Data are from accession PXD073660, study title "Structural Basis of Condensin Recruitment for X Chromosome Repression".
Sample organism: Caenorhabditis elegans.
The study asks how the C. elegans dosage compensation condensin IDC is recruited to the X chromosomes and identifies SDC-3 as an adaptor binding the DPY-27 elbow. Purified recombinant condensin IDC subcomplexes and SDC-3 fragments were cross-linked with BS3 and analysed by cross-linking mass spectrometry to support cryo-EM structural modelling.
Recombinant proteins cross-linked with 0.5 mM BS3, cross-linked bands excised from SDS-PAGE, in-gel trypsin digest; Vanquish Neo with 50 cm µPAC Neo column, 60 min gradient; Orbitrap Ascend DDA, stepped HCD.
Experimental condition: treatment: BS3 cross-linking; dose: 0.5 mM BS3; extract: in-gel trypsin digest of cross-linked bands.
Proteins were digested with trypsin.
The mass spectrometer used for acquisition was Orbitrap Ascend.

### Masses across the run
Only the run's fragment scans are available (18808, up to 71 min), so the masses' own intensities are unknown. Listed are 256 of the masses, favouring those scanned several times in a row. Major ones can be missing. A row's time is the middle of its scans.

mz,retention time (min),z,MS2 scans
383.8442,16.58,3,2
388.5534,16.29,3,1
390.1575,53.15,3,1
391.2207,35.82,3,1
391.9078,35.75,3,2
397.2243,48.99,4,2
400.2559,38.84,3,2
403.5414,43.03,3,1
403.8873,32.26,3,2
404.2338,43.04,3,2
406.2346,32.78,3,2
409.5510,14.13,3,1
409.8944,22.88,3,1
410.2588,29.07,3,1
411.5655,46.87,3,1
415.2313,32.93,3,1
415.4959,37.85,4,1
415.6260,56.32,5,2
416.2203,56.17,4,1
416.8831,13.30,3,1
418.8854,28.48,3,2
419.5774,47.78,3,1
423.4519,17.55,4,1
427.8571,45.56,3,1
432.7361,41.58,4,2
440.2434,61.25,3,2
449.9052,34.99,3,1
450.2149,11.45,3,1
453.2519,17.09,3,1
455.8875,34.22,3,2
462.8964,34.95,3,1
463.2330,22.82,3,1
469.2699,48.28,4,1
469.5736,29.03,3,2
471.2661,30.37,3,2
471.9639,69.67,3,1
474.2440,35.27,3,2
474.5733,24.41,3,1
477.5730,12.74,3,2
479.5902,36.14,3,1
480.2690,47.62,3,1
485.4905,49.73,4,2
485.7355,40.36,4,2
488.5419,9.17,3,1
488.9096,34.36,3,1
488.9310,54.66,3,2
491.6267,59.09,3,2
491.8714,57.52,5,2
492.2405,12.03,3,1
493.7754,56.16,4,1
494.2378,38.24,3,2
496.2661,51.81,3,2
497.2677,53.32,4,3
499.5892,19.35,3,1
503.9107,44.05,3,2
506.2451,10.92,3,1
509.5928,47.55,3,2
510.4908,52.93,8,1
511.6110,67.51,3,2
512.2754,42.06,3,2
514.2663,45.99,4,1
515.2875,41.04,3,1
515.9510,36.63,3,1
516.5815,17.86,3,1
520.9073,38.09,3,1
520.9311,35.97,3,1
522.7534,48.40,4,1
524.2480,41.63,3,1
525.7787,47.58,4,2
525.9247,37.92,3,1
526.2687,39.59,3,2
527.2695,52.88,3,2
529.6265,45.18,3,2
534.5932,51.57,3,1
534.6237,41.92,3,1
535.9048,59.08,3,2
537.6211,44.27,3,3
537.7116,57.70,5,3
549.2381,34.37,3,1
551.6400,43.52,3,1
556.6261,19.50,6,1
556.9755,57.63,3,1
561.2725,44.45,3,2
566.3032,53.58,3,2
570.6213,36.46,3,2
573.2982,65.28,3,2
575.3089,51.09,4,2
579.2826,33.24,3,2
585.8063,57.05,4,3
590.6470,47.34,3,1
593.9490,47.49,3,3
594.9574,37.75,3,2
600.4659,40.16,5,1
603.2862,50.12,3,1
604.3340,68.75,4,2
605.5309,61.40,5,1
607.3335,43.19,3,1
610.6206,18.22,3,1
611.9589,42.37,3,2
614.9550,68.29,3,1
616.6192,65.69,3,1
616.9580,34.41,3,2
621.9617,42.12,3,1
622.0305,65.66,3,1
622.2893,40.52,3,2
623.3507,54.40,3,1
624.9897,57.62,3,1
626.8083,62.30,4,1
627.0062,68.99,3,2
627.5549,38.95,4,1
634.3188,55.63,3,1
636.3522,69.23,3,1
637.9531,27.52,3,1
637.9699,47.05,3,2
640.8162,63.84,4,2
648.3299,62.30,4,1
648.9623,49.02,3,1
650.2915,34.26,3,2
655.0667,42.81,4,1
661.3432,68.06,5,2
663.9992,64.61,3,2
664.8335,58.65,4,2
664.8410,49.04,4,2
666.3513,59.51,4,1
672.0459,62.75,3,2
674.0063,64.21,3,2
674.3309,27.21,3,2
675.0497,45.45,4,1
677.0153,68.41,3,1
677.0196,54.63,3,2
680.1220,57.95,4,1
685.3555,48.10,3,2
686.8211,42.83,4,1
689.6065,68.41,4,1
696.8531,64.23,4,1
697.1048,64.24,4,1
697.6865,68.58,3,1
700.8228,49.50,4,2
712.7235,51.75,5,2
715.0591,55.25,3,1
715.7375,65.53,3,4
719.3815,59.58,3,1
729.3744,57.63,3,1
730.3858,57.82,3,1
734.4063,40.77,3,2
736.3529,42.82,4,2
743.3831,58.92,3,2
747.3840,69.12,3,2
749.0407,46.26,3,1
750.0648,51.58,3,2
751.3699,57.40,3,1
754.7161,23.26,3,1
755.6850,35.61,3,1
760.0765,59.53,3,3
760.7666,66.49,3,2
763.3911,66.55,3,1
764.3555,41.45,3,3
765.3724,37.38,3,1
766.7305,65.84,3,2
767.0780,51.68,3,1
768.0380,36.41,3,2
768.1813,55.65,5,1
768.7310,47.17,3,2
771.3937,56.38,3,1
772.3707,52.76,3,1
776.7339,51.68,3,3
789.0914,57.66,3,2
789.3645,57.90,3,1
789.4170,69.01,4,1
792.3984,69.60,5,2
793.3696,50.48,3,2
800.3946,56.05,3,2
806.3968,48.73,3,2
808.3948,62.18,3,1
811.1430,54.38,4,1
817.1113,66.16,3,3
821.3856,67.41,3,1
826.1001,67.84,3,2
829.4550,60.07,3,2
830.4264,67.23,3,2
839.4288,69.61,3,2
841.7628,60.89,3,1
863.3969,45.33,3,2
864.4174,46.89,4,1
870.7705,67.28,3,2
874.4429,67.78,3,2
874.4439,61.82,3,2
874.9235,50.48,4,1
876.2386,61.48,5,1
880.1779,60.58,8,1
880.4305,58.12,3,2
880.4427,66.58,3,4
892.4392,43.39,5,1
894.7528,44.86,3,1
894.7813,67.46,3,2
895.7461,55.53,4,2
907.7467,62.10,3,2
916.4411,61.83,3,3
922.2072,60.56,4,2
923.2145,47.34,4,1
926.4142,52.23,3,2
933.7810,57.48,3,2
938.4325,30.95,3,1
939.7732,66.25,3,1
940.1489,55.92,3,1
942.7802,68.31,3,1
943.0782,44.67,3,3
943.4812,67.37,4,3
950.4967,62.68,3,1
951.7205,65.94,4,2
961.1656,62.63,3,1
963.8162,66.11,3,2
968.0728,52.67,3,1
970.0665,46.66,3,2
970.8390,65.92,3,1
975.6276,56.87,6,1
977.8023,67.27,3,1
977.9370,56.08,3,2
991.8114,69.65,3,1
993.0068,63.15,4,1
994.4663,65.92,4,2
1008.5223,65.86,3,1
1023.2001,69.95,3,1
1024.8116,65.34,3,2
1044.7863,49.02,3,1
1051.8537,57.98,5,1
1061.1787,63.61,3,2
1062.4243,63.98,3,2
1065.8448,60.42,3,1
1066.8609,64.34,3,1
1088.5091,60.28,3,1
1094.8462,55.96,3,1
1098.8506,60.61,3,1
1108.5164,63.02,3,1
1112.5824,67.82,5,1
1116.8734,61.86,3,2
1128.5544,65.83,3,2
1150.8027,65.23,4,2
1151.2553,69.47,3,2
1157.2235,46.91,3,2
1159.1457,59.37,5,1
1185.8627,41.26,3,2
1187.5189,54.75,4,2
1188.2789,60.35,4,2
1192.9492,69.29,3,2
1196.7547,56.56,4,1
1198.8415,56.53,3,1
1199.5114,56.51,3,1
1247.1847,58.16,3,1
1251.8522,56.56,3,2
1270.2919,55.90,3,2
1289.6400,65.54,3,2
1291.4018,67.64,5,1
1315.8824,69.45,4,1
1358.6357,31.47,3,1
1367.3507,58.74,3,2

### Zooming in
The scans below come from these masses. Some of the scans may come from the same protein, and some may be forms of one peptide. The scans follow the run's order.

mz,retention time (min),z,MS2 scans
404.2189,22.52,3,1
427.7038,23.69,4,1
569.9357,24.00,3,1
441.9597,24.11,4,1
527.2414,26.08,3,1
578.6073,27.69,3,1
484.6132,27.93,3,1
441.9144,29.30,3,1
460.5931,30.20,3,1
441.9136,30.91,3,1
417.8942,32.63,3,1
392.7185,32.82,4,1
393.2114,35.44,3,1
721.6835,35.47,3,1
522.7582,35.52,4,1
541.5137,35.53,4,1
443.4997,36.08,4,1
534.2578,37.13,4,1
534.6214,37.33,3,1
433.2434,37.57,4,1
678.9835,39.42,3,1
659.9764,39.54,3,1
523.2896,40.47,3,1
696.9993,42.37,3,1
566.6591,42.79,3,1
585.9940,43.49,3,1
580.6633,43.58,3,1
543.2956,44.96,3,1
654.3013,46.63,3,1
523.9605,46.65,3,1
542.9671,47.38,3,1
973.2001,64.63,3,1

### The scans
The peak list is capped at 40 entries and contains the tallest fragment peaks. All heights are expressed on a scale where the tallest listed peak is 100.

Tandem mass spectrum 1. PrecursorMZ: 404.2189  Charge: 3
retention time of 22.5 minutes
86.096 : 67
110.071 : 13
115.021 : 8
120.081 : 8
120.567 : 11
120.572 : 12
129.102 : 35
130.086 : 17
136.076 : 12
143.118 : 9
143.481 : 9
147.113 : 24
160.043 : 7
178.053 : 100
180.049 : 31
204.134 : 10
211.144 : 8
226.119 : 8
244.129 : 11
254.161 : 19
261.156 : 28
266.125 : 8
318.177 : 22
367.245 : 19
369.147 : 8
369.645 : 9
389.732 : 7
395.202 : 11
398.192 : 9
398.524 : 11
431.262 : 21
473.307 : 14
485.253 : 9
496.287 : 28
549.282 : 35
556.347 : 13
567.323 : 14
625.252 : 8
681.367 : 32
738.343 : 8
What each peak is: 86.096 (imm L/I), 110.071 (imm H), 129.102 (y1-18), 130.086 (y1-17), 143.118 (a2), 147.113 (y1), 244.129 (y2-17), 261.156 (y2), 395.202 (b4), 473.307 (y4), 485.253 (y8^2+), 549.282 (y10^2+), 738.343 (b7)
Putative IDs:
* IGAH[Oxidation]IDDIVNK (prob. 90%)
Protein: Condensin complex subunit dpy-26 (dpy-26, G5EGE9)

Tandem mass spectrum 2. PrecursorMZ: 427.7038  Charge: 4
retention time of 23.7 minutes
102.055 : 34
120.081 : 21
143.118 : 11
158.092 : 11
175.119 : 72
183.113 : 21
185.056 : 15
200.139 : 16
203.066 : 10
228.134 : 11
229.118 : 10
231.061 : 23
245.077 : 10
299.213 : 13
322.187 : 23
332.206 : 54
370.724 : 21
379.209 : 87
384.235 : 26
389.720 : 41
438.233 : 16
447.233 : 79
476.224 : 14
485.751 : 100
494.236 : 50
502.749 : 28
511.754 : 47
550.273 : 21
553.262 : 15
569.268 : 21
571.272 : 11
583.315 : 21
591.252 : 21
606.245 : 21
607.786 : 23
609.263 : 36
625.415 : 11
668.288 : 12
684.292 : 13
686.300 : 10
What each peak is: 102.055 (imm E), 120.081 (imm F), 158.092 (y1-17), 175.119 (y1), 200.139 (int(QV-28)), 203.066 (int(DD-28)), 228.134 (int(QV)), 229.118 (int(LD)), 231.061 (int(DD)), 245.077 (int(DE)), 322.187 (y2), 370.724 (b6^2+), 379.209 (y3), 384.235 (int(RQV)), 476.224 (y4-18), 485.751 (b8^2+), 494.236 (y4), 550.273 (b9^2+), 591.252 (y5-18), 607.786 (b10^2+), 609.263 (y5), 625.415 (b5)
Putative IDs:
* KRQVLDDDEDDGFR (prob. 99%)
Protein: Condensin complex subunit dpy-26 (dpy-26, G5EGE9)

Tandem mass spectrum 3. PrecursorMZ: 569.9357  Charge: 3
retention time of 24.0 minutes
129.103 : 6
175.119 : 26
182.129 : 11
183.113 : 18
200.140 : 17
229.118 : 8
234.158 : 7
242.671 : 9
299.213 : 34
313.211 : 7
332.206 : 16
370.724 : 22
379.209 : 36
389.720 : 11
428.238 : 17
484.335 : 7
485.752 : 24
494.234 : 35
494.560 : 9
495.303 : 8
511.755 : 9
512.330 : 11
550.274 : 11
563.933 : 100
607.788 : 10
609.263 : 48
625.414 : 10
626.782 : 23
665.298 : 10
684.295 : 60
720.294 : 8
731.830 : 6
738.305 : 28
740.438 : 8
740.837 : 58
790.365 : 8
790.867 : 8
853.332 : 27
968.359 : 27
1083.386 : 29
The same neutral mass as scan 2, at another charge and at about the same time. Recurring here: scan 2's b6^2+, b8^2+, b9^2+, b10^2+, y1, y3, y4 and y5.
What each peak is: 175.119 (y1), 229.118 (int(LD)), 313.211 (b5^2+), 370.724 (b6^2+), 379.209 (y3), 428.238 (b7^2+), 484.335 (a4), 485.752 (b8^2+), 494.234 (y4), 495.303 (b4-17), 512.330 (b4), 550.274 (b9^2+), 563.933 (precursor-18^3+), 607.788 (b10^2+), 609.263 (y5), 625.414 (b5), 665.298 (b11^2+), 720.294 (y6-18), 738.305 (y6), 740.438 (b6), 853.332 (y7), 968.359 (y8), 1083.386 (y9)
Putative IDs:
* KRQVLDDDEDDGFR (prob. 99%)
Protein: Condensin complex subunit dpy-26 (dpy-26, G5EGE9)

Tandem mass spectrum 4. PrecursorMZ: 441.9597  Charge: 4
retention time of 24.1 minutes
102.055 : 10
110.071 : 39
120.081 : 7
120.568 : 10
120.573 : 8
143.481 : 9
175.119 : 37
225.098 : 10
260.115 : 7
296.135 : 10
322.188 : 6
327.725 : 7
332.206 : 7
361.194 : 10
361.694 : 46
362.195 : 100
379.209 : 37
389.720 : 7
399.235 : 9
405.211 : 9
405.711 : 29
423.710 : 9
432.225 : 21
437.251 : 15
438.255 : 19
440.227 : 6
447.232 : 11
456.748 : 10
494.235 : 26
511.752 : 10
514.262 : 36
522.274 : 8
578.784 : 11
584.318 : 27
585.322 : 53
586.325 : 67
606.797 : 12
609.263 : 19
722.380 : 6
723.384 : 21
What each peak is: 102.055 (imm E), 120.081 (imm F), 175.119 (y1), 322.188 (y2), 379.209 (y3), 399.235 (b6^2+), 456.748 (b7^2+), 494.235 (y4), 514.262 (b8^2+), 578.784 (b9^2+), 609.263 (y5)
Putative IDs:
* [Carbamidomethyl]-KRQVLDDDEDDGFR (prob. 30%)
* K[Carbamidomethyl]RQVLDDDEDDGFR (prob. 30%)
* KRQVLD[Carbamidomethyl]DDEDDGFR (prob. 10%)
* something unlisted (prob. 30%)
Protein: Condensin complex subunit dpy-26 (dpy-26, G5EGE9), if the peptide is right

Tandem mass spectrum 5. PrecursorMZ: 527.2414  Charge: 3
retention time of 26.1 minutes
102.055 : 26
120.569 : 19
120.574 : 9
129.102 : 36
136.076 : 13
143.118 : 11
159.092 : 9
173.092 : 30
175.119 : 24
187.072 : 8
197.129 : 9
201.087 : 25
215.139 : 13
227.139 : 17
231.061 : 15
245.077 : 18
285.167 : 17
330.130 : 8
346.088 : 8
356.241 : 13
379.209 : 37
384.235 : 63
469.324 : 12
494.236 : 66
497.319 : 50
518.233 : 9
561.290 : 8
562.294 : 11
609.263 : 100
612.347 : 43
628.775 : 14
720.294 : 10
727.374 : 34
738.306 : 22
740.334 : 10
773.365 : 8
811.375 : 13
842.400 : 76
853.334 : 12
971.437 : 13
Against scan 3, this peptide measures about 128.08 Da lighter. Recurring here: that scan's y1, y3, y4, y5, y6 and y7. Moved by the same mass: scan 3's b5 to 497.319 (b4 here), b6 to 612.347 (b5 here).
What each peak is: 102.055 (imm E), 175.119 (y1), 231.061 (int(DD)), 245.077 (int(DE)), 285.167 (b2), 346.088 (int(DDD)), 356.241 (a3), 379.209 (y3), 384.235 (b3), 469.324 (a4), 494.236 (y4), 497.319 (b4), 609.263 (y5), 612.347 (b5), 720.294 (y6-18), 727.374 (b6), 738.306 (y6), 842.400 (b7), 853.334 (y7), 971.437 (b8)
Putative IDs:
* RQVLDDDEDDGFR (prob. 90%)
Protein: Condensin complex subunit dpy-26 (dpy-26, G5EGE9)

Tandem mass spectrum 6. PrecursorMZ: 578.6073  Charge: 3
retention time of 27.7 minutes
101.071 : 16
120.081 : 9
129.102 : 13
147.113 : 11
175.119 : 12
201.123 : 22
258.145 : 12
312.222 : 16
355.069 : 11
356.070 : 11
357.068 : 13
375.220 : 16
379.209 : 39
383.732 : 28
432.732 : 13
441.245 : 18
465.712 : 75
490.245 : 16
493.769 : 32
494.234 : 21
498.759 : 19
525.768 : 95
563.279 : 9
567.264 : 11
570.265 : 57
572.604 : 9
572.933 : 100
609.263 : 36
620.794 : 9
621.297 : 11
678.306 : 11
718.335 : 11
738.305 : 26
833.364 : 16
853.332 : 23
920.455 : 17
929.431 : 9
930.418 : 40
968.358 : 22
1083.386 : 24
What each peak is: 101.071 (imm Q), 120.081 (imm F), 175.119 (y1), 375.220 (b6-17^2+), 379.209 (y3), 383.732 (b6^2+), 432.732 (b7-17^2+), 441.245 (b7^2+), 490.245 (b8-17^2+), 494.234 (y4), 498.759 (b8^2+), 563.279 (b9^2+), 572.604 (precursor-18^3+), 572.933 (precursor-17^3+), 609.263 (y5), 620.794 (b10^2+), 621.297 (b10^2+ iso1), 678.306 (b11^2+), 738.305 (y6), 853.332 (y7), 968.358 (y8), 1083.386 (y9)
Putative IDs:
* [Delta:H(2)C(2)]-KRQVLDDDEDDGFR (prob. 30%)
* something unlisted (prob. 70%)
Protein: Condensin complex subunit dpy-26 (dpy-26, G5EGE9), if the peptide is right

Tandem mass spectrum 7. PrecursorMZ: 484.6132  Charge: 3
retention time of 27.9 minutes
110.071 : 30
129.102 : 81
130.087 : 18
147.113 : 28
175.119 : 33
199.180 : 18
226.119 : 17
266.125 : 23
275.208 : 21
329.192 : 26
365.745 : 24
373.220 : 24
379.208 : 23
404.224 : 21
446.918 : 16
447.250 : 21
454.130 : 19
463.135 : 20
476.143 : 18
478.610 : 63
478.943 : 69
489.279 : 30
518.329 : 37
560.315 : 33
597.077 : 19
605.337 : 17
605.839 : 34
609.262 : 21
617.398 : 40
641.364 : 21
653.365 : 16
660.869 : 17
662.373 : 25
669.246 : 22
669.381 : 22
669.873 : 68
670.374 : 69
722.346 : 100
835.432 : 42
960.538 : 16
Against scan 1, the neutral mass is about 241.18 Da heavier. The peaks in common include scan 1's y1. Shifted by that mass, divided by the ion's charge: scan 1's y8^2+ to 605.839 (y10^2+ here), y10^2+ to 669.873 (y12^2+ here).
What each peak is: 110.071 (imm H), 129.102 (y1-18), 130.087 (y1-17), 147.113 (y1), 266.125 (int(GAH)), 275.208 (y2), 365.745 (y6^2+), 379.208 (b4), 446.918 (y12^3+), 447.250 (y12^3+ iso1), 478.610 (precursor-18^3+), 478.943 (precursor-18^3+ iso1), 518.329 (y4), 605.839 (y10^2+), 617.398 (y5), 641.364 (y11^2+), 653.365 (b12^2+), 660.869 (y12-18^2+), 669.873 (y12^2+), 670.374 (y12^2+ iso1), 722.346 (b7), 835.432 (b8), 960.538 (y8)
Putative IDs:
* IGAHIDDIVN[Deamidated]KKK (prob. 95%)
Protein: Condensin complex subunit dpy-26 (dpy-26, G5EGE9)

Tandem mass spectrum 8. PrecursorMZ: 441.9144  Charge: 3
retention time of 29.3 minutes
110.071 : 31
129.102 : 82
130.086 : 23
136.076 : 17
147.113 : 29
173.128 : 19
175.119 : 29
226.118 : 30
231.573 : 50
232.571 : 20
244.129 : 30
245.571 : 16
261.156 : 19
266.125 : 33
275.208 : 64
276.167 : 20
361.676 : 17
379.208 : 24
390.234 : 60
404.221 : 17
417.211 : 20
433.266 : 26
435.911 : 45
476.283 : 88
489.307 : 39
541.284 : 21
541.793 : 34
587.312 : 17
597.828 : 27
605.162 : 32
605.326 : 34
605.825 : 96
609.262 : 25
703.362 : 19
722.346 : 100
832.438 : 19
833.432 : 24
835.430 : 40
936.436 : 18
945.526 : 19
Compared with scan 7, this peptide measures about 128.10 Da lighter. Recurring here: that scan's b4, b7, b8, y1 and y2. Shifted by that mass, divided by the ion's charge: scan 7's y4 to 390.234 (y3 here), y5 to 489.307 (y4 here), y8 to 832.438 (y7 here), y10^2+ to 541.793 (y9^2+ here), y12^2+ to 605.825 (y11^2+ here).
What each peak is: 110.071 (imm H), 129.102 (y1-18), 130.086 (y1-17), 147.113 (y1), 244.129 (int(N[Deamidated]K)), 266.125 (int(GAH)), 275.208 (y2), 361.676 (b7^2+), 379.208 (b4), 390.234 (y3), 404.221 (y11^3+), 435.911 (precursor-18^3+), 489.307 (y4), 541.793 (y9^2+), 605.825 (y11^2+), 722.346 (b7), 832.438 (y7), 835.430 (b8), 945.526 (y8)
Putative IDs:
* IGAHIDDIVN[Deamidated]KK (prob. 95%)
Protein: Condensin complex subunit dpy-26 (dpy-26, G5EGE9)

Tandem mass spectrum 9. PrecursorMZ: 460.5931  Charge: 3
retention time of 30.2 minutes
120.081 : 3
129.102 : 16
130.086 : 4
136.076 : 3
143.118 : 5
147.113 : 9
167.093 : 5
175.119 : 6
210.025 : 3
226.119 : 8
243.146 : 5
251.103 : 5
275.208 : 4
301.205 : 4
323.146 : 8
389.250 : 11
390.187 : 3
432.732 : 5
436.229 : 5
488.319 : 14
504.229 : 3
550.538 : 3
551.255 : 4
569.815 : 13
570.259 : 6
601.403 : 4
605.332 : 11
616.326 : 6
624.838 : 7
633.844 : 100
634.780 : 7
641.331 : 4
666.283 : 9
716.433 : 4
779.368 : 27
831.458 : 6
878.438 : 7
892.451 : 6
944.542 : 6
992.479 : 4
Compared with scan 8, the neutral mass is about 56.04 Da heavier. Recurring here: scan 8's y1 and y2. Shifted by that mass, divided by the ion's charge: scan 8's y9^2+ to 569.815, y11^2+ to 633.844.
What each peak is: 129.102 (y1-18), 130.086 (y1-17), 143.118 (a2), 147.113 (y1), 243.146 (int(NK)), 275.208 (y2), 301.205 (y5^2+), 323.146 (int(GAH[Carbamidomethyl])), 389.250 (y3), 390.187 (b7^2+), 436.229 (b4), 488.319 (y4), 569.815 (y9^2+), 601.403 (y5), 605.332 (y10^2+), 624.838 (y11-18^2+), 633.844 (y11^2+), 716.433 (y6), 779.368 (b7), 831.458 (y7), 892.451 (b8), 944.542 (y8)
Putative IDs:
* IGAH[Carbamidomethyl]IDDIVNKK (prob. 90%)
Protein: Condensin complex subunit dpy-26 (dpy-26, G5EGE9)

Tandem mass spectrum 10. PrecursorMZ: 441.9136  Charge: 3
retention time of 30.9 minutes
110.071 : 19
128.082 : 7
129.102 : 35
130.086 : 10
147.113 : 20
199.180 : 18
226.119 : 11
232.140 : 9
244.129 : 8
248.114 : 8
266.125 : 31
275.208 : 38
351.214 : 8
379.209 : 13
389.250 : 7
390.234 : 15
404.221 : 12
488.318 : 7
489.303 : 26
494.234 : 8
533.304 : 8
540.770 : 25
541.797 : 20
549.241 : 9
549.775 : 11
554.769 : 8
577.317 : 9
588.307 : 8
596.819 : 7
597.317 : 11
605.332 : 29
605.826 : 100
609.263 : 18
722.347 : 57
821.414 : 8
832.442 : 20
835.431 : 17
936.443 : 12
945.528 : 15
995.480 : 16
Same precursor as scan 8, but 2 min later. The peaks in common include that scan's y2, y3, y4, y7, y8, y9^2+, y11^2+ and y11^3+.
What each peak is: 110.071 (imm H), 129.102 (y1-18), 130.086 (y1-17), 147.113 (y1), 244.129 (int(N[Deamidated]K)), 266.125 (int(GAH)), 275.208 (y2), 351.214 (a4), 379.209 (b4), 390.234 (y3), 404.221 (y11^3+), 489.303 (y4), 541.797 (y9^2+), 577.317 (y10^2+), 596.819 (y11-18^2+), 597.317 (y11-17^2+), 605.826 (y11^2+), 722.347 (b7), 832.442 (y7), 835.431 (b8), 945.528 (y8)
Putative IDs:
* IGAHIDDIVN[Deamidated]KK (prob. 98%)
Protein: Condensin complex subunit dpy-26 (dpy-26, G5EGE9)

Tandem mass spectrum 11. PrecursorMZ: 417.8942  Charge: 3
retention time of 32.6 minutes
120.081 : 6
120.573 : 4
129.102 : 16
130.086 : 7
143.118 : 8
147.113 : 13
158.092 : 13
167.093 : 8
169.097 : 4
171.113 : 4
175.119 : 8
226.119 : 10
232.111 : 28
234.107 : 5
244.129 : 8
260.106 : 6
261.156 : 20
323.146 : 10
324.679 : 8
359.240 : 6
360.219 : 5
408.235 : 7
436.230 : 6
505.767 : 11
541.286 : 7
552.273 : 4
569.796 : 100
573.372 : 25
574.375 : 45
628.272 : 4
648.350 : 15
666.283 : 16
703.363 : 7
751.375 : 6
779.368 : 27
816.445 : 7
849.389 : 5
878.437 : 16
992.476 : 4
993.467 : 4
Compared with scan 1, this peptide measures about 41.03 Da heavier. Shared peaks include scan 1's y1 and y2. Moved by the same mass, divided by the ion's charge: that scan's b4 to 436.230, b7 to 779.368, y8^2+ to 505.767, y10^2+ to 569.796.
What each peak is: 129.102 (y1-18), 130.086 (y1-17), 143.118 (a2), 147.113 (y1), 171.113 (b2), 244.129 (y2-17), 261.156 (y2), 323.146 (int(GAH[Carbamidomethyl])), 408.235 (a4), 436.230 (b4), 505.767 (y8^2+), 541.286 (y9^2+), 569.796 (y10^2+), 703.363 (y6), 751.375 (a7), 779.368 (b7), 816.445 (y7)
Putative IDs:
* IGAH[Carbamidomethyl]IDDIVNK (prob. 90%)
Protein: Condensin complex subunit dpy-26 (dpy-26, G5EGE9)

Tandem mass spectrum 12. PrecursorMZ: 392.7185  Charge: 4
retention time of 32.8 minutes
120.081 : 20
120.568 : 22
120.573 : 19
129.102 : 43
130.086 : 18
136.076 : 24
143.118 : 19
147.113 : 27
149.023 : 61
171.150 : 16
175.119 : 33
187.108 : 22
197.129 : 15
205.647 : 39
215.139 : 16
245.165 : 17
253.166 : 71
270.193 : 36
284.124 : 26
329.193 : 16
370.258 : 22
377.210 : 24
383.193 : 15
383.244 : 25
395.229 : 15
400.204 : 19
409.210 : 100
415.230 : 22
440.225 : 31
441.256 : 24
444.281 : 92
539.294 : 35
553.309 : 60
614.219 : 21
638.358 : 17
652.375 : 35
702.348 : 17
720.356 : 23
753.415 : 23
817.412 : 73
What each peak is: 129.102 (y1-18), 130.086 (y1-17), 147.113 (y1), 175.119 (b3-18^2+), 197.129 (int(VP)), 253.166 (b2-17), 270.193 (b2), 284.124 (int(PAD)), 377.210 (y7-64^2+), 383.193 (int(PADV)), 400.204 (y7-18^2+), 409.210 (y7^2+), 440.225 (int(RPAD)), 444.281 (y4-64), 553.309 (b5), 652.375 (b6), 702.348 (y6-18), 720.356 (y6), 753.415 (y7-64), 817.412 (y7)
Putative IDs:
* IRPADVVPET[Dehydrated]IM[Oxidation]TK (prob. 15%)
* IRPADVVPETIM[Oxidation]T[Dehydrated]K (prob. 15%)
* IRPADVVPE[Dehydrated]TIM[Oxidation]TK (prob. 10%)
* something unlisted (prob. 60%)
Protein: Condensin complex subunit dpy-26 (dpy-26, G5EGE9), if the peptide is right

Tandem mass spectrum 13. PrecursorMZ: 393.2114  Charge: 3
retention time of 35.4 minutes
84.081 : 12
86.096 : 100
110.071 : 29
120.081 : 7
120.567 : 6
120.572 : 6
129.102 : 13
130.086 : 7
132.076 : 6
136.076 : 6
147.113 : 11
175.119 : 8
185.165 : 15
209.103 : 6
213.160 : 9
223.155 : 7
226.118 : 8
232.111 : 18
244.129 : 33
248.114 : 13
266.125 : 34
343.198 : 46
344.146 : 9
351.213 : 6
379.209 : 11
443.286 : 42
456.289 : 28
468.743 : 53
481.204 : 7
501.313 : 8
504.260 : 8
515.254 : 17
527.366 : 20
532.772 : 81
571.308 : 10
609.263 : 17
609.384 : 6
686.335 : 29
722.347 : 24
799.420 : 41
Against scan 11, this peptide measures about 74.05 Da lighter. Recurring here: that scan's y1. Shifted by that mass, divided by the ion's charge: scan 11's y8^2+ to 468.743, y9^2+ to 504.260, y10^2+ to 532.772.
What each peak is: 84.081 (imm K-17), 86.096 (imm L/I), 110.071 (imm H), 129.102 (y1-18), 130.086 (y1-17), 147.113 (y1), 185.165 (int(IV-28)), 209.103 (int(AH)), 213.160 (int(IV)), 226.118 (y2-18), 244.129 (y2), 266.125 (int(GAH)), 343.198 (y3), 344.146 (int(IDD)), 351.213 (a4), 379.209 (b4), 468.743 (y8^2+), 481.204 (int(HIDD)), 504.260 (y9^2+), 532.772 (y10^2+), 571.308 (y5), 686.335 (y6), 722.347 (b7), 799.420 (y7)
Putative IDs:
* IGAHIDDIVN[Ammonia-loss]K (prob. 75%)
* something unlisted (prob. 25%)
Protein: Condensin complex subunit dpy-26 (dpy-26, G5EGE9), if the peptide is right

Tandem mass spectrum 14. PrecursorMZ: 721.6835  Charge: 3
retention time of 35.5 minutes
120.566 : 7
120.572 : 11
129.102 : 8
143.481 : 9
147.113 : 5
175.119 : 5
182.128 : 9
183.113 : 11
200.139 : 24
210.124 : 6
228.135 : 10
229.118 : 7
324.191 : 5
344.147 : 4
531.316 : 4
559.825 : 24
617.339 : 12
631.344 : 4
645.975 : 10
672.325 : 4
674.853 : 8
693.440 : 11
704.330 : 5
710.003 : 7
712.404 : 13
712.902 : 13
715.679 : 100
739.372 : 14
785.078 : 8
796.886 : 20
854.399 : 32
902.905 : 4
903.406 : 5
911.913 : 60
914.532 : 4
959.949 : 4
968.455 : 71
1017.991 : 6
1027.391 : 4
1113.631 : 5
What each peak is: no assignments
Putative IDs: no peptide assigned

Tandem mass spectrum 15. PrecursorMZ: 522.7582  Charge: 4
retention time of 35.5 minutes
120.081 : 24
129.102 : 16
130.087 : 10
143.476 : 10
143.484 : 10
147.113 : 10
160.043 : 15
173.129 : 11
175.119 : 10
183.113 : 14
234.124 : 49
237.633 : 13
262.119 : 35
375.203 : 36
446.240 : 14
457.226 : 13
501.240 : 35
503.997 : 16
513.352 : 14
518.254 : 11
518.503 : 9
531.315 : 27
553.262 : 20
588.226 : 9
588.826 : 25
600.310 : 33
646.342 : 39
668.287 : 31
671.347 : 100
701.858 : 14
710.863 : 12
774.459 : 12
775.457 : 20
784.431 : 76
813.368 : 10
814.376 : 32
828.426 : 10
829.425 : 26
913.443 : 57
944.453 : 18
What each peak is: 120.081 (imm F), 129.102 (y1-18), 130.087 (y1-17), 147.113 (y1), 513.352 (y4), 518.254 (precursor-18^4+), 518.503 (precursor-17^4+), 531.315 (y9^2+), 553.262 (b5-18), 588.826 (y10^2+), 646.342 (y11^2+), 668.287 (b6-18), 701.858 (y12^2+)
Putative IDs:
* QVLDDDE[Dehydrated]DDGFRSTPLRK (prob. 15%)
* QVLDDD[Dehydrated]EDDGFRSTPLRK (prob. 10%)
* QVLD[Dehydrated]DDEDDGFRSTPLRK (prob. 5%)
* QVLDD[Dehydrated]DEDDGFRSTPLRK (prob. 5%)
* something unlisted (prob. 65%)
Protein: Condensin complex subunit dpy-26 (dpy-26, G5EGE9), if the peptide is right

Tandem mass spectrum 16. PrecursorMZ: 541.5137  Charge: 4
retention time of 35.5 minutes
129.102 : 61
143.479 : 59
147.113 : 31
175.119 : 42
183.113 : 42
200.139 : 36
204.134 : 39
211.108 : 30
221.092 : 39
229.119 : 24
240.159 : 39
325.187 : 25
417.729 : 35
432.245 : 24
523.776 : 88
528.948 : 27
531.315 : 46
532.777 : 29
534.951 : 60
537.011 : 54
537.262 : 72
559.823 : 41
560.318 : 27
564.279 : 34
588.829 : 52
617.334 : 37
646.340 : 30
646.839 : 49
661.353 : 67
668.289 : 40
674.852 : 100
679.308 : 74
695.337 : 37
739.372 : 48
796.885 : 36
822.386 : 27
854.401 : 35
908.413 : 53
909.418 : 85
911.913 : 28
What each peak is: 129.102 (y1-18), 147.113 (y1), 200.139 (a2), 211.108 (b2-17), 531.315 (y9^2+), 537.011 (precursor-18^4+), 537.262 (precursor-17^4+), 588.829 (y10^2+), 668.289 (b6-18), 674.852 (y11^2+), 739.372 (y12^2+), 796.885 (y13^2+), 854.401 (y14^2+), 911.913 (y15^2+)
Putative IDs:
* QVLDDDED[Carbamidomethyl]DGFRSTPLRK (prob. 15%)
* QVLDDDE[Carbamidomethyl]DDGFRSTPLRK (prob. 15%)
* QVLDDDEDD[Carbamidomethyl]GFRSTPLRK (prob. 5%)
* something unlisted (prob. 65%)
Protein: Condensin complex subunit dpy-26 (dpy-26, G5EGE9), if the peptide is right

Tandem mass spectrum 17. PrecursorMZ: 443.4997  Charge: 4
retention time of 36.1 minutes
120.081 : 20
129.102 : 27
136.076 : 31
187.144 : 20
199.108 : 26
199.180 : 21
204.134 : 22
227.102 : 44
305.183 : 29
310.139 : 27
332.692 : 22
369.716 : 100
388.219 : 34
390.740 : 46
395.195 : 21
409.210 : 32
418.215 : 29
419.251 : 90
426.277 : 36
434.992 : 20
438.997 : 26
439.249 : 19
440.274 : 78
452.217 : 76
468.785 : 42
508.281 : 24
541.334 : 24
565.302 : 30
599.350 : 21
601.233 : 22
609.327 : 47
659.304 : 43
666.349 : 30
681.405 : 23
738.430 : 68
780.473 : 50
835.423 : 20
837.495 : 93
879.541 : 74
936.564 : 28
What each peak is: 129.102 (y1-18), 199.108 (int(PE-28)), 227.102 (int(PE)), 369.716 (b6^2+), 395.195 (y3), 409.210 (y7-18^2+), 418.215 (y7^2+), 419.251 (b7^2+), 438.997 (precursor-18^4+), 439.249 (precursor-18^4+ iso1), 468.785 (b8^2+), 508.281 (y4), 609.327 (y5), 738.430 (b6), 835.423 (y7), 837.495 (b7), 936.564 (b8)
Putative IDs:
* K[Carbamidomethyl]IRPADVVPETIM[Oxidation]TK (prob. 20%)
* [Carbamidomethyl]-KIRPADVVPETIM[Oxidation]TK (prob. 10%)
* KIRPAD[Carbamidomethyl]VVPETIM[Oxidation]TK (prob. 5%)
* something unlisted (prob. 65%)
Protein: Condensin complex subunit dpy-26 (dpy-26, G5EGE9), if the peptide is right

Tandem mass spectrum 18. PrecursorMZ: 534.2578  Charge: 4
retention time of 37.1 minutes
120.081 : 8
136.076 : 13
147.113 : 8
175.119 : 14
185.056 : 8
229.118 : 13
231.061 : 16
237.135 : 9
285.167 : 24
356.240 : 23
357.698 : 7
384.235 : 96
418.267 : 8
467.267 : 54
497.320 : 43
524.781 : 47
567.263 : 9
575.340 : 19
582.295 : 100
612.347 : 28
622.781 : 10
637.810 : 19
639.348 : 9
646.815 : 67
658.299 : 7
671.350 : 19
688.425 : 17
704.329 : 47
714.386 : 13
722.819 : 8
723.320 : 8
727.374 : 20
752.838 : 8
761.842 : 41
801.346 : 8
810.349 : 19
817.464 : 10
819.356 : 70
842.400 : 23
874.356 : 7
Relative to scan 5, the neutral mass is about 554.30 Da heavier. Recurring here: that scan's b2, b3, b4, b5, b6, b7 and y1.
What each peak is: 120.081 (imm F), 175.119 (y1), 229.118 (int(LD)), 231.061 (int(DD)), 285.167 (b2), 356.240 (a3), 384.235 (b3), 467.267 (y8^2+), 497.320 (b4), 524.781 (y9^2+), 582.295 (y10^2+), 612.347 (b5), 637.810 (y11-18^2+), 646.815 (y11^2+), 704.329 (y12^2+), 727.374 (b6), 752.838 (y13-18^2+), 761.842 (y13^2+), 810.349 (y14-18^2+), 819.356 (y14^2+), 842.400 (b7)
Putative IDs:
* RQVLDDDEDDGFRSTPLR (prob. 99%)
Protein: Condensin complex subunit dpy-26 (dpy-26, G5EGE9)

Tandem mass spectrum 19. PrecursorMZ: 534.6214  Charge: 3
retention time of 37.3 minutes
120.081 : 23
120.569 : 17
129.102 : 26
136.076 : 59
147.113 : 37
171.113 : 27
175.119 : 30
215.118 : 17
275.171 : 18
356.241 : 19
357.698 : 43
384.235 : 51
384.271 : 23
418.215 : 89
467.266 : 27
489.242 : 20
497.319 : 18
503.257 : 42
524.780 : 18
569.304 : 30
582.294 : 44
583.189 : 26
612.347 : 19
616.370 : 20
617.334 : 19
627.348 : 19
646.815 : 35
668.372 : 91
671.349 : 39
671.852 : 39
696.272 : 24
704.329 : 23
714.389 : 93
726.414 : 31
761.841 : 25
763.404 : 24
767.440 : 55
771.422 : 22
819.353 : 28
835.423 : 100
What each peak is: 129.102 (y1-18), 147.113 (y1), 418.215 (y7^2+), 569.304 (b5), 668.372 (b6), 767.440 (b7), 771.422 (y7-64), 835.423 (y7)
Putative IDs:
* IRP[Oxidation]ADVVPETIM[Oxidation]TK (prob. 35%)
* something unlisted (prob. 65%)
Protein: Condensin complex subunit dpy-26 (dpy-26, G5EGE9), if the peptide is right

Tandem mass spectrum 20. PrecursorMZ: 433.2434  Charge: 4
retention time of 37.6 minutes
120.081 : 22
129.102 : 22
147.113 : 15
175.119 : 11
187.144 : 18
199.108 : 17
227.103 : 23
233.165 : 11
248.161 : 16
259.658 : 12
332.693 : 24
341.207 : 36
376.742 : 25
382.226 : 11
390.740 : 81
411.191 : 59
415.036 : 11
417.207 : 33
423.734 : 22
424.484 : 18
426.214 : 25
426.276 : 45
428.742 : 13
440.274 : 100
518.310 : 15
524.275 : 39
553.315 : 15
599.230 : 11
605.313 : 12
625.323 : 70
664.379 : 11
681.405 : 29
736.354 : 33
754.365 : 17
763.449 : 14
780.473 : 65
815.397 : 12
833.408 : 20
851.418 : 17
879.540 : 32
What each peak is: 129.102 (y1-18), 147.113 (y1), 199.108 (int(PE-28)), 227.103 (int(PE)), 248.161 (y2), 332.693 (b6-17^2+), 341.207 (b6^2+), 382.226 (b7-17^2+), 390.740 (b7^2+), 411.191 (y3), 417.207 (y7-18^2+), 426.214 (y7^2+), 428.742 (precursor-18^4+), 440.274 (b8^2+), 524.275 (y4), 625.323 (y5), 664.379 (b6-17), 681.405 (b6), 736.354 (y6-18), 754.365 (y6), 763.449 (b7-17), 780.473 (b7), 833.408 (y7-18), 851.418 (y7), 879.540 (b8)
Putative IDs:
* KIRPADVVPETIM[Dioxidation]TK (prob. 90%)
Protein: Condensin complex subunit dpy-26 (dpy-26, G5EGE9)

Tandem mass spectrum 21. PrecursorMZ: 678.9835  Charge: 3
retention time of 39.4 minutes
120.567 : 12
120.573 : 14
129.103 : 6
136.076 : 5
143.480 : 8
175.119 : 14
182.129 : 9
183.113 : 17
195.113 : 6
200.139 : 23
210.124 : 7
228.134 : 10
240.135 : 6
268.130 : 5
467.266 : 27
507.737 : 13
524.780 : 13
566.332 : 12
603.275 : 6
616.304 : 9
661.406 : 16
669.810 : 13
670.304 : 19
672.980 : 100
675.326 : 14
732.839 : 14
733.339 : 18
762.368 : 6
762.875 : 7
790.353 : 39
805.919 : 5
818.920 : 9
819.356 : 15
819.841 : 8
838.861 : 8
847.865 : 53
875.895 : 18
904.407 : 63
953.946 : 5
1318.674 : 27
What each peak is: 175.119 (y1), 200.139 (a2), 210.124 (b2-18), 228.134 (b2), 467.266 (y8^2+), 524.780 (y9^2+), 603.275 (y15^3+), 672.980 (precursor-18^3+), 675.326 (y11^2+), 732.839 (y12^2+), 733.339 (y12^2+ iso1), 790.353 (y13^2+), 838.861 (y14-18^2+), 847.865 (y14^2+), 904.407 (y15^2+), 953.946 (y16^2+)
Putative IDs:
* QVLDDDED[Carbamidomethyl]DGFRSTPLR (prob. 35%)
* QVLDDDE[Carbamidomethyl]DDGFRSTPLR (prob. 35%)
* something unlisted (prob. 30%)
Protein: Condensin complex subunit dpy-26 (dpy-26, G5EGE9), if the peptide is right

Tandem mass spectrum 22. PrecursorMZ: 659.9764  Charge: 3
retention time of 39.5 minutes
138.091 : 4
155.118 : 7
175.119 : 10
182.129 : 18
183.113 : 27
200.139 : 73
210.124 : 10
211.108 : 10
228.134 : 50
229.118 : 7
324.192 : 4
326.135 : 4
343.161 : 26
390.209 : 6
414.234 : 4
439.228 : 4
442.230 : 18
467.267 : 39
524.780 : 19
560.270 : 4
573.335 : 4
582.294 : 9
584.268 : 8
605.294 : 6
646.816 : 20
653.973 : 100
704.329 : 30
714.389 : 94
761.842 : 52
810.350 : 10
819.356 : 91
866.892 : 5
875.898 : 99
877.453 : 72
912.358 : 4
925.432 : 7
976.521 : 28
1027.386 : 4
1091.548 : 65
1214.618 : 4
Against scan 18, this peptide measures about 156.09 Da lighter. Recurring here: that scan's y1, y8^2+, y9^2+, y10^2+, y11^2+, y12^2+, y13^2+ and y14^2+. Shifted by that mass: scan 18's b3 to 228.134 (b2 here).
What each peak is: 175.119 (y1), 200.139 (a2), 210.124 (b2-18), 211.108 (b2-17), 228.134 (b2), 229.118 (int(LD)), 324.192 (b3-17), 467.267 (y8^2+), 524.780 (y9^2+), 573.335 (y5), 582.294 (y10^2+), 584.268 (y15^3+), 646.816 (y11^2+), 653.973 (precursor-18^3+), 704.329 (y12^2+), 761.842 (y13^2+), 810.350 (y14-18^2+), 819.356 (y14^2+), 866.892 (y15-18^2+), 875.898 (y15^2+), 912.358 (b8-18), 925.432 (y16^2+), 1027.386 (b9-18)
Putative IDs:
* QVLDDDEDDGFRSTPLR (prob. 99%)
Protein: Condensin complex subunit dpy-26 (dpy-26, G5EGE9)

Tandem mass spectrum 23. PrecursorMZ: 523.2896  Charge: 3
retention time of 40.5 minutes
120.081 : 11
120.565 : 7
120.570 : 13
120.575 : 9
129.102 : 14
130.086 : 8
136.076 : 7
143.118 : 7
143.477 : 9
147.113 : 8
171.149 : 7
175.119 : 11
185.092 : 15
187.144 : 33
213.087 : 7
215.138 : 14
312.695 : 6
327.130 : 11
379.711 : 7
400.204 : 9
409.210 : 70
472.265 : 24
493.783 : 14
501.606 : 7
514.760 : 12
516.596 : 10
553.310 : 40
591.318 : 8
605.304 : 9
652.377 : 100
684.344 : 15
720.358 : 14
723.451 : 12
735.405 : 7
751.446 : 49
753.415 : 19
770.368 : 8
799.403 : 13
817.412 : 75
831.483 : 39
What each peak is: 129.102 (y1-18), 130.086 (y1-17), 147.113 (y1), 175.119 (b3-18^2+), 187.144 (int(TI-28)), 215.138 (int(TI)), 400.204 (y7-18^2+), 409.210 (y7^2+), 553.310 (b5), 591.318 (y5), 652.377 (b6), 720.358 (y6), 723.451 (a7), 751.446 (b7), 753.415 (y7-64), 799.403 (y7-18), 817.412 (y7)
Putative IDs:
* IRPADVVPETIM[Oxidation]T[Dehydrated]K (prob. 20%)
* IRPADVVPET[Dehydrated]IM[Oxidation]TK (prob. 20%)
* something unlisted (prob. 60%)
Protein: Condensin complex subunit dpy-26 (dpy-26, G5EGE9), if the peptide is right

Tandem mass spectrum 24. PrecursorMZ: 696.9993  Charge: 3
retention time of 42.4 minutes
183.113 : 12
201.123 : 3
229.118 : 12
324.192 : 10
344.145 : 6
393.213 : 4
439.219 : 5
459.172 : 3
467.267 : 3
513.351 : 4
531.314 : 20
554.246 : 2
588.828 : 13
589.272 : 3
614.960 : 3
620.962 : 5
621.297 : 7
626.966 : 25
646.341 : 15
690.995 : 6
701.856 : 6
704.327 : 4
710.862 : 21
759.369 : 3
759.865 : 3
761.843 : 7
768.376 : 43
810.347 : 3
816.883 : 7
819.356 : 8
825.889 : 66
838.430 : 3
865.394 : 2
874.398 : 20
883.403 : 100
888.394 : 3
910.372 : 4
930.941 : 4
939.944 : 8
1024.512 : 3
What each peak is: 183.113 (a2), 201.123 (int(LD-28)), 229.118 (int(LD)), 324.192 (b3), 344.145 (int(LDD)), 439.219 (b4), 459.172 (int(LDDD)), 513.351 (y4), 531.314 (y9^2+), 554.246 (b5), 588.828 (y10^2+), 589.272 (y15^3+), 626.966 (y16^3+), 646.341 (y11^2+), 690.995 (precursor-18^3+), 701.856 (y12-18^2+), 710.862 (y12^2+), 759.369 (y13-18^2+), 759.865 (y13-17^2+), 768.376 (y13^2+), 816.883 (y14-18^2+), 825.889 (y14^2+), 874.398 (y15-18^2+), 883.403 (y15^2+), 930.941 (y16-18^2+), 939.944 (y16^2+)
Putative IDs:
* [Gln->pyro-Glu]-QVLDDDEDDGFRSTPLRK (prob. 99%)
Protein: Condensin complex subunit dpy-26 (dpy-26, G5EGE9)

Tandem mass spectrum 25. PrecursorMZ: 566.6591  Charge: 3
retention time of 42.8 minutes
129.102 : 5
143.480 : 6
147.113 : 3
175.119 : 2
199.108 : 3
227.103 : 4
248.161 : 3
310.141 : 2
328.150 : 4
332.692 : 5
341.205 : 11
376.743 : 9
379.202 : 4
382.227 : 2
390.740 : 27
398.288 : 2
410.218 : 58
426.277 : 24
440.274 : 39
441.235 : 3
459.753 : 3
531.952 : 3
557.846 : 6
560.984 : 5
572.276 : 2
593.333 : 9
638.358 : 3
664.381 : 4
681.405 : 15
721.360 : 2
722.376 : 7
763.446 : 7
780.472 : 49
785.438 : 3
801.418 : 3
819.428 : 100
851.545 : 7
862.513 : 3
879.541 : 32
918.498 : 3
Relative to scan 20, this peptide measures about 31.99 Da lighter. Recurring here: scan 20's b6, b6^2+, b7, b7^2+, b8, b8^2+, y1 and y2. Shifted by that mass, divided by the ion's charge: that scan's y3 to 379.202, y5 to 593.333, y6 to 722.376, y7 to 819.428, y7^2+ to 410.218.
What each peak is: 129.102 (y1-18), 147.113 (y1), 199.108 (int(PE-28)), 227.103 (int(PE)), 248.161 (y2), 310.141 (int(PET-18)), 328.150 (int(PET)), 332.692 (b6-17^2+), 341.205 (b6^2+), 379.202 (y3), 382.227 (b7-17^2+), 390.740 (b7^2+), 398.288 (b3), 410.218 (y7^2+), 440.274 (b8^2+), 441.235 (int(PETI)), 459.753 (y8^2+), 560.984 (precursor-17^3+), 572.276 (int(PETIM)), 593.333 (y5), 664.381 (b6-17), 681.405 (b6), 722.376 (y6), 763.446 (b7-17), 780.472 (b7), 785.438 (y14^2+), 801.418 (y7-18), 819.428 (y7), 851.545 (a8), 862.513 (b8-17), 879.541 (b8), 918.498 (y8)
Putative IDs:
* KIRPADVVPETIMTK (prob. 99%)
Protein: Condensin complex subunit dpy-26 (dpy-26, G5EGE9)

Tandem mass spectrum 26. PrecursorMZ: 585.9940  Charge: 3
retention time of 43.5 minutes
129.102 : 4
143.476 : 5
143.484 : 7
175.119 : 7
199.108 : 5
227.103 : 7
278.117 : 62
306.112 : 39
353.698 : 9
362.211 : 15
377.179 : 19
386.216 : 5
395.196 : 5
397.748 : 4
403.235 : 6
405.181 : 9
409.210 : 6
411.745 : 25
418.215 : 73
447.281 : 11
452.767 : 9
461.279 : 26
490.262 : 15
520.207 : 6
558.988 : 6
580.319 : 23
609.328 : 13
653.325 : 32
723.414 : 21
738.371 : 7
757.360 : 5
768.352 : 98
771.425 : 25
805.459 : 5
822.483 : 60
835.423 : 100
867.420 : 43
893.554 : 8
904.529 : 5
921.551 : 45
What each peak is: 129.102 (y1-18), 199.108 (int(PE-28)), 227.103 (int(PE)), 353.698 (b6-17^2+), 362.211 (b6^2+), 386.216 (y7-64^2+), 395.196 (y3), 403.235 (b7-17^2+), 409.210 (y7-18^2+), 411.745 (b7^2+), 418.215 (y7^2+), 452.767 (b8-17^2+), 461.279 (b8^2+), 580.319 (precursor-17^3+), 609.328 (y5), 723.414 (b6), 738.371 (y6), 771.425 (y7-64), 805.459 (b7-17), 822.483 (b7), 835.423 (y7), 893.554 (a8), 904.529 (b8-17), 921.551 (b8)
Putative IDs:
* [Acetyl]-KIRPADVVPETIM[Oxidation]TK (prob. 30%)
* something unlisted (prob. 70%)
Protein: Condensin complex subunit dpy-26 (dpy-26, G5EGE9), if the peptide is right

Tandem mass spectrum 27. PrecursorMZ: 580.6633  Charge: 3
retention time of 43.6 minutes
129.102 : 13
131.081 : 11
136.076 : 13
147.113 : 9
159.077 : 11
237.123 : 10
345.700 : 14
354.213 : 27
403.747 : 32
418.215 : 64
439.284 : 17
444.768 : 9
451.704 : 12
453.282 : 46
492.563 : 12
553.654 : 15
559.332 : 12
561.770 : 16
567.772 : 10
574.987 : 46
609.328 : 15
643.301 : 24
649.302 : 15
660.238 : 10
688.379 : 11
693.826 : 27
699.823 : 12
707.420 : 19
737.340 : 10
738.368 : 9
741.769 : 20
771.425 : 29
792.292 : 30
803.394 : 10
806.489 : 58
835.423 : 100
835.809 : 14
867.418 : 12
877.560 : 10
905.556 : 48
What each peak is: no assignments
Putative IDs: no reliable match

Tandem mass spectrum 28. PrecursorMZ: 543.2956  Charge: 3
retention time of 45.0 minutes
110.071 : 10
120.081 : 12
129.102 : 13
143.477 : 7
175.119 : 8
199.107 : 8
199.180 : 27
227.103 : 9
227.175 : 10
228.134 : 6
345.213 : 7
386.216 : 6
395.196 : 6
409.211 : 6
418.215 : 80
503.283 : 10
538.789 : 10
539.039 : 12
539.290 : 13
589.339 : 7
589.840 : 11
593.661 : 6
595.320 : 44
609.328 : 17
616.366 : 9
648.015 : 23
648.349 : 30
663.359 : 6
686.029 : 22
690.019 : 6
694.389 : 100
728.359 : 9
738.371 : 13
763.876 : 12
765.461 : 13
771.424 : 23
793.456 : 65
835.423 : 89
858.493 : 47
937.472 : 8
What each peak is: 129.102 (y1-18), 199.107 (int(PE-28)), 227.103 (int(PE)), 386.216 (y7-64^2+), 395.196 (y3), 409.211 (y7-18^2+), 418.215 (y7^2+), 595.320 (b5), 609.328 (y5), 694.389 (b6), 738.371 (y6), 765.461 (a7), 771.424 (y7-64), 793.456 (b7), 835.423 (y7)
Putative IDs:
* [Acetyl]-IRPADVVPETIM[Oxidation]TK (prob. 30%)
* something unlisted (prob. 70%)
Protein: Condensin complex subunit dpy-26 (dpy-26, G5EGE9), if the peptide is right

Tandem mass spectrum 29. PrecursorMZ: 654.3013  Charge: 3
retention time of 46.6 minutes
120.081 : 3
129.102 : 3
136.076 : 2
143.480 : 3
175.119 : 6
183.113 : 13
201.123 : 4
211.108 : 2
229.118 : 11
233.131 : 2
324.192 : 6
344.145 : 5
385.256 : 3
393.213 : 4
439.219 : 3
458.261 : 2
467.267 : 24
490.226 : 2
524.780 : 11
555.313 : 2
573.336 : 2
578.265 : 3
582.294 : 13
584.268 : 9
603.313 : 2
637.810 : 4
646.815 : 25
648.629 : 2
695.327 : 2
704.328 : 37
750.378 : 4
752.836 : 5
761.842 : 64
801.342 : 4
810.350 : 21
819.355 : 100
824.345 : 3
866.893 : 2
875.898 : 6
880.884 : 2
Relative to scan 22, this peptide measures about 17.03 Da lighter. Recurring here: that scan's y9^2+, y10^2+, y11^2+, y12^2+, y13^2+, y14^2+, y15^2+ and y15^3+. Shifted by that mass: scan 22's b2 to 211.108.
What each peak is: 120.081 (imm F), 175.119 (y1), 183.113 (a2), 201.123 (int(LD-28)), 211.108 (b2), 229.118 (int(LD)), 324.192 (b3), 344.145 (int(LDD)), 385.256 (y3), 439.219 (b4), 458.261 (y8-18^2+), 467.267 (y8^2+), 524.780 (y9^2+), 573.336 (y5), 582.294 (y10^2+), 584.268 (y15^3+), 637.810 (y11-18^2+), 646.815 (y11^2+), 648.629 (precursor-17^3+), 695.327 (y12-18^2+), 704.328 (y12^2+), 752.836 (y13-18^2+), 761.842 (y13^2+), 810.350 (y14-18^2+), 819.355 (y14^2+), 866.893 (y15-18^2+), 875.898 (y15^2+)
Putative IDs:
* [Gln->pyro-Glu]-QVLDDDEDDGFRSTPLR (prob. 99%)
Protein: Condensin complex subunit dpy-26 (dpy-26, G5EGE9)

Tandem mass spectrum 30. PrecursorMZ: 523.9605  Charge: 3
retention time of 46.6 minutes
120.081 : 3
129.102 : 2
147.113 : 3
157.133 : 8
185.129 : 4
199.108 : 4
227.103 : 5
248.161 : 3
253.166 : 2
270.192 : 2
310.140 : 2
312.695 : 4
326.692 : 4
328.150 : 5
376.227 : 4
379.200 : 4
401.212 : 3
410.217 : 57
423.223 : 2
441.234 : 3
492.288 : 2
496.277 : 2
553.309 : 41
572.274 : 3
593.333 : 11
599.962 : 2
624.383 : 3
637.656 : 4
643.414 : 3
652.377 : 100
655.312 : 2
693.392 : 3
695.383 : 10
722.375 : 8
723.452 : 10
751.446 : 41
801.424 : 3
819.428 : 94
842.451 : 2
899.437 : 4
Compared with scan 25, the neutral mass is about 128.10 Da lighter. Shared peaks include scan 25's y1, y2, y3, y5, y6, y7 and y7^2+. Moved by the same mass, divided by the ion's charge: that scan's b3 to 270.192 (b2 here), b6 to 553.309 (b5 here), b7 to 652.377 (b6 here), b7^2+ to 326.692 (b6^2+ here), b8 to 751.446 (b7 here).
What each peak is: 129.102 (y1-18), 147.113 (y1), 199.108 (int(PE-28)), 227.103 (int(PE)), 248.161 (y2), 253.166 (b2-17), 270.192 (b2), 310.140 (int(PET-18)), 326.692 (b6^2+), 328.150 (int(PET)), 376.227 (b7^2+), 379.200 (y3), 401.212 (y7-18^2+), 410.217 (y7^2+), 441.234 (int(PETI)), 492.288 (y4), 553.309 (b5), 572.274 (int(PETIM)), 593.333 (y5), 624.383 (a6), 652.377 (b6), 722.375 (y6), 723.452 (a7), 751.446 (b7), 801.424 (y7-18), 819.428 (y7)
Putative IDs:
* IRPADVVPETIMTK (prob. 99%)
Protein: Condensin complex subunit dpy-26 (dpy-26, G5EGE9)

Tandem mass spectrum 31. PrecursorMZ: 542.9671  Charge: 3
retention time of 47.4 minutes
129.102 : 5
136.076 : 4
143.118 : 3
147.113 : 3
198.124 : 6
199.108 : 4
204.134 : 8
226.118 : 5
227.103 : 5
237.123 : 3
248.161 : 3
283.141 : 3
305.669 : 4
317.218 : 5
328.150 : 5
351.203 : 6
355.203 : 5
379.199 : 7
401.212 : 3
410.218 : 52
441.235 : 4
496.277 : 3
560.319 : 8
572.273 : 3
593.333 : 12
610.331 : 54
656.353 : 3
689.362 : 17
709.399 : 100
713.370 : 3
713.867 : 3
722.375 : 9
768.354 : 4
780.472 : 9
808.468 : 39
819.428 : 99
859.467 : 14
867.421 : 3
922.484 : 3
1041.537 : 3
What each peak is: 129.102 (y1-18), 143.118 (a1), 147.113 (y1), 199.108 (int(PE-28)), 227.103 (int(PE)), 248.161 (y2), 305.669 (b5^2+), 328.150 (int(PET)), 355.203 (b6^2+), 379.199 (y3), 401.212 (y7-18^2+), 410.218 (y7^2+), 441.235 (int(PETI)), 572.273 (int(PETIM)), 593.333 (y5), 610.331 (b5), 709.399 (b6), 722.375 (y6), 780.472 (a7), 808.468 (b7), 819.428 (y7)
Putative IDs:
* [Carbamidomethyl]-IRPADVVPETIMTK (prob. 45%)
* IRPAD[Carbamidomethyl]VVPETIMTK (prob. 20%)
* something unlisted (prob. 35%)
Protein: Condensin complex subunit dpy-26 (dpy-26, G5EGE9), if the peptide is right

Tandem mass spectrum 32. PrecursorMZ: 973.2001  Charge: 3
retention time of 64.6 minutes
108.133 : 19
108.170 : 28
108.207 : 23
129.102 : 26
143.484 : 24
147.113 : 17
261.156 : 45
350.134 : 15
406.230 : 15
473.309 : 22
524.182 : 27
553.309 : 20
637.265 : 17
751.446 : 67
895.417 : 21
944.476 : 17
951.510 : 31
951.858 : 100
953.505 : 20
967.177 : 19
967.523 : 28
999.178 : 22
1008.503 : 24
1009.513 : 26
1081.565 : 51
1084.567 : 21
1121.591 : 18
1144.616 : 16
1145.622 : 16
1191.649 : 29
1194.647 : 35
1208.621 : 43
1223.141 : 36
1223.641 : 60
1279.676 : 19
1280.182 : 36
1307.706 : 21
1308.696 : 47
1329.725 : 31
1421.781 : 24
What each peak is: 129.102 (a1), 147.113 (y1), 261.156 (y2), 473.309 (y4), 953.505 (y8), 967.523 (precursor-17^3+), 1081.565 (y10), 1194.647 (y11), 1223.141 (b22^2+), 1223.641 (b22^2+ iso1), 1279.676 (b23^2+), 1280.182 (b23^2+ iso1)
Putative IDs:
* K[Formyl]IRPADVVPETIM[Oxidation]TKIGAHIDDIVNK (prob. 20%)
* KIRPADVVPETIM[Oxidation]TK[Formyl]IGAHIDDIVNK (prob. 10%)
* something unlisted (prob. 70%)
Protein: Condensin complex subunit dpy-26 (dpy-26, G5EGE9), if the peptide is right

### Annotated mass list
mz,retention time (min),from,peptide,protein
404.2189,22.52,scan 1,IGAH[Oxidation]IDDIVNK,dpy-26
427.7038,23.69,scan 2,KRQVLDDDEDDGFR,dpy-26
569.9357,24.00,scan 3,KRQVLDDDEDDGFR,dpy-26
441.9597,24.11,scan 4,[Carbamidomethyl]-KRQVLDDDEDDGFR (only a guess),"dpy-26, if the peptide is right"
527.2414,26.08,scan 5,RQVLDDDEDDGFR,dpy-26
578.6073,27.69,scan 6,[Delta:H(2)C(2)]-KRQVLDDDEDDGFR (only a guess),"dpy-26, if the peptide is right"
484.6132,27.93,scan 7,IGAHIDDIVN[Deamidated]KKK,dpy-26
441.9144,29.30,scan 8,IGAHIDDIVN[Deamidated]KK,dpy-26
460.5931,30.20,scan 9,IGAH[Carbamidomethyl]IDDIVNKK,dpy-26
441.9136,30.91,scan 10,IGAHIDDIVN[Deamidated]KK,dpy-26
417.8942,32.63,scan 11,IGAH[Carbamidomethyl]IDDIVNK,dpy-26
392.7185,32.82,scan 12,IRPADVVPET[Dehydrated]IM[Oxidation]TK (only a guess),"dpy-26, if the peptide is right"
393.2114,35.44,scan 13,IGAHIDDIVN[Ammonia-loss]K (uncertain),"dpy-26, if the peptide is right"
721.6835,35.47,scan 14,unassigned,-
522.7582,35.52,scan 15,QVLDDDE[Dehydrated]DDGFRSTPLRK (only a guess),"dpy-26, if the peptide is right"
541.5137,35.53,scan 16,QVLDDDED[Carbamidomethyl]DGFRSTPLRK (only a guess),"dpy-26, if the peptide is right"
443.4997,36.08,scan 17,K[Carbamidomethyl]IRPADVVPETIM[Oxidation]TK (only a guess),"dpy-26, if the peptide is right"
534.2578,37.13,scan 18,RQVLDDDEDDGFRSTPLR,dpy-26
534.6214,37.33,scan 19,IRP[Oxidation]ADVVPETIM[Oxidation]TK (only a guess),"dpy-26, if the peptide is right"
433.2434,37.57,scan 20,KIRPADVVPETIM[Dioxidation]TK,dpy-26
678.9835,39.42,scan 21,QVLDDDED[Carbamidomethyl]DGFRSTPLR (only a guess),"dpy-26, if the peptide is right"
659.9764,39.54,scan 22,QVLDDDEDDGFRSTPLR,dpy-26
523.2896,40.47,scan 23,IRPADVVPETIM[Oxidation]T[Dehydrated]K (only a guess),"dpy-26, if the peptide is right"
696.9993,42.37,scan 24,[Gln->pyro-Glu]-QVLDDDEDDGFRSTPLRK,dpy-26
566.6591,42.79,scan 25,KIRPADVVPETIMTK,dpy-26
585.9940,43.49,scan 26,[Acetyl]-KIRPADVVPETIM[Oxidation]TK (only a guess),"dpy-26, if the peptide is right"
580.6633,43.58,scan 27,unassigned,-
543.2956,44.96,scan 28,[Acetyl]-IRPADVVPETIM[Oxidation]TK (only a guess),"dpy-26, if the peptide is right"
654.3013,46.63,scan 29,[Gln->pyro-Glu]-QVLDDDEDDGFRSTPLR,dpy-26
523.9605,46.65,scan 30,IRPADVVPETIMTK,dpy-26
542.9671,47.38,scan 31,[Carbamidomethyl]-IRPADVVPETIMTK (only a guess),"dpy-26, if the peptide is right"
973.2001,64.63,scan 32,K[Formyl]IRPADVVPETIM[Oxidation]TKIGAHIDDIVNK (only a guess),"dpy-26, if the peptide is right"

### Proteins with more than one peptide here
- Scans 1, 2, 3, 5, 7, 8, 9, 10, 11, 18, 20, 22, 24, 25, 29 and 30: 10 peptides of Condensin complex subunit dpy-26 (dpy-26, G5EGE9). These scans cover residues 14-33 and 39-66 of its 1263 residues. Scans 4, 6, 12, 13, 15, 16, 17, 19, 21, 23, 26, 28, 31 and 32 may belong here too.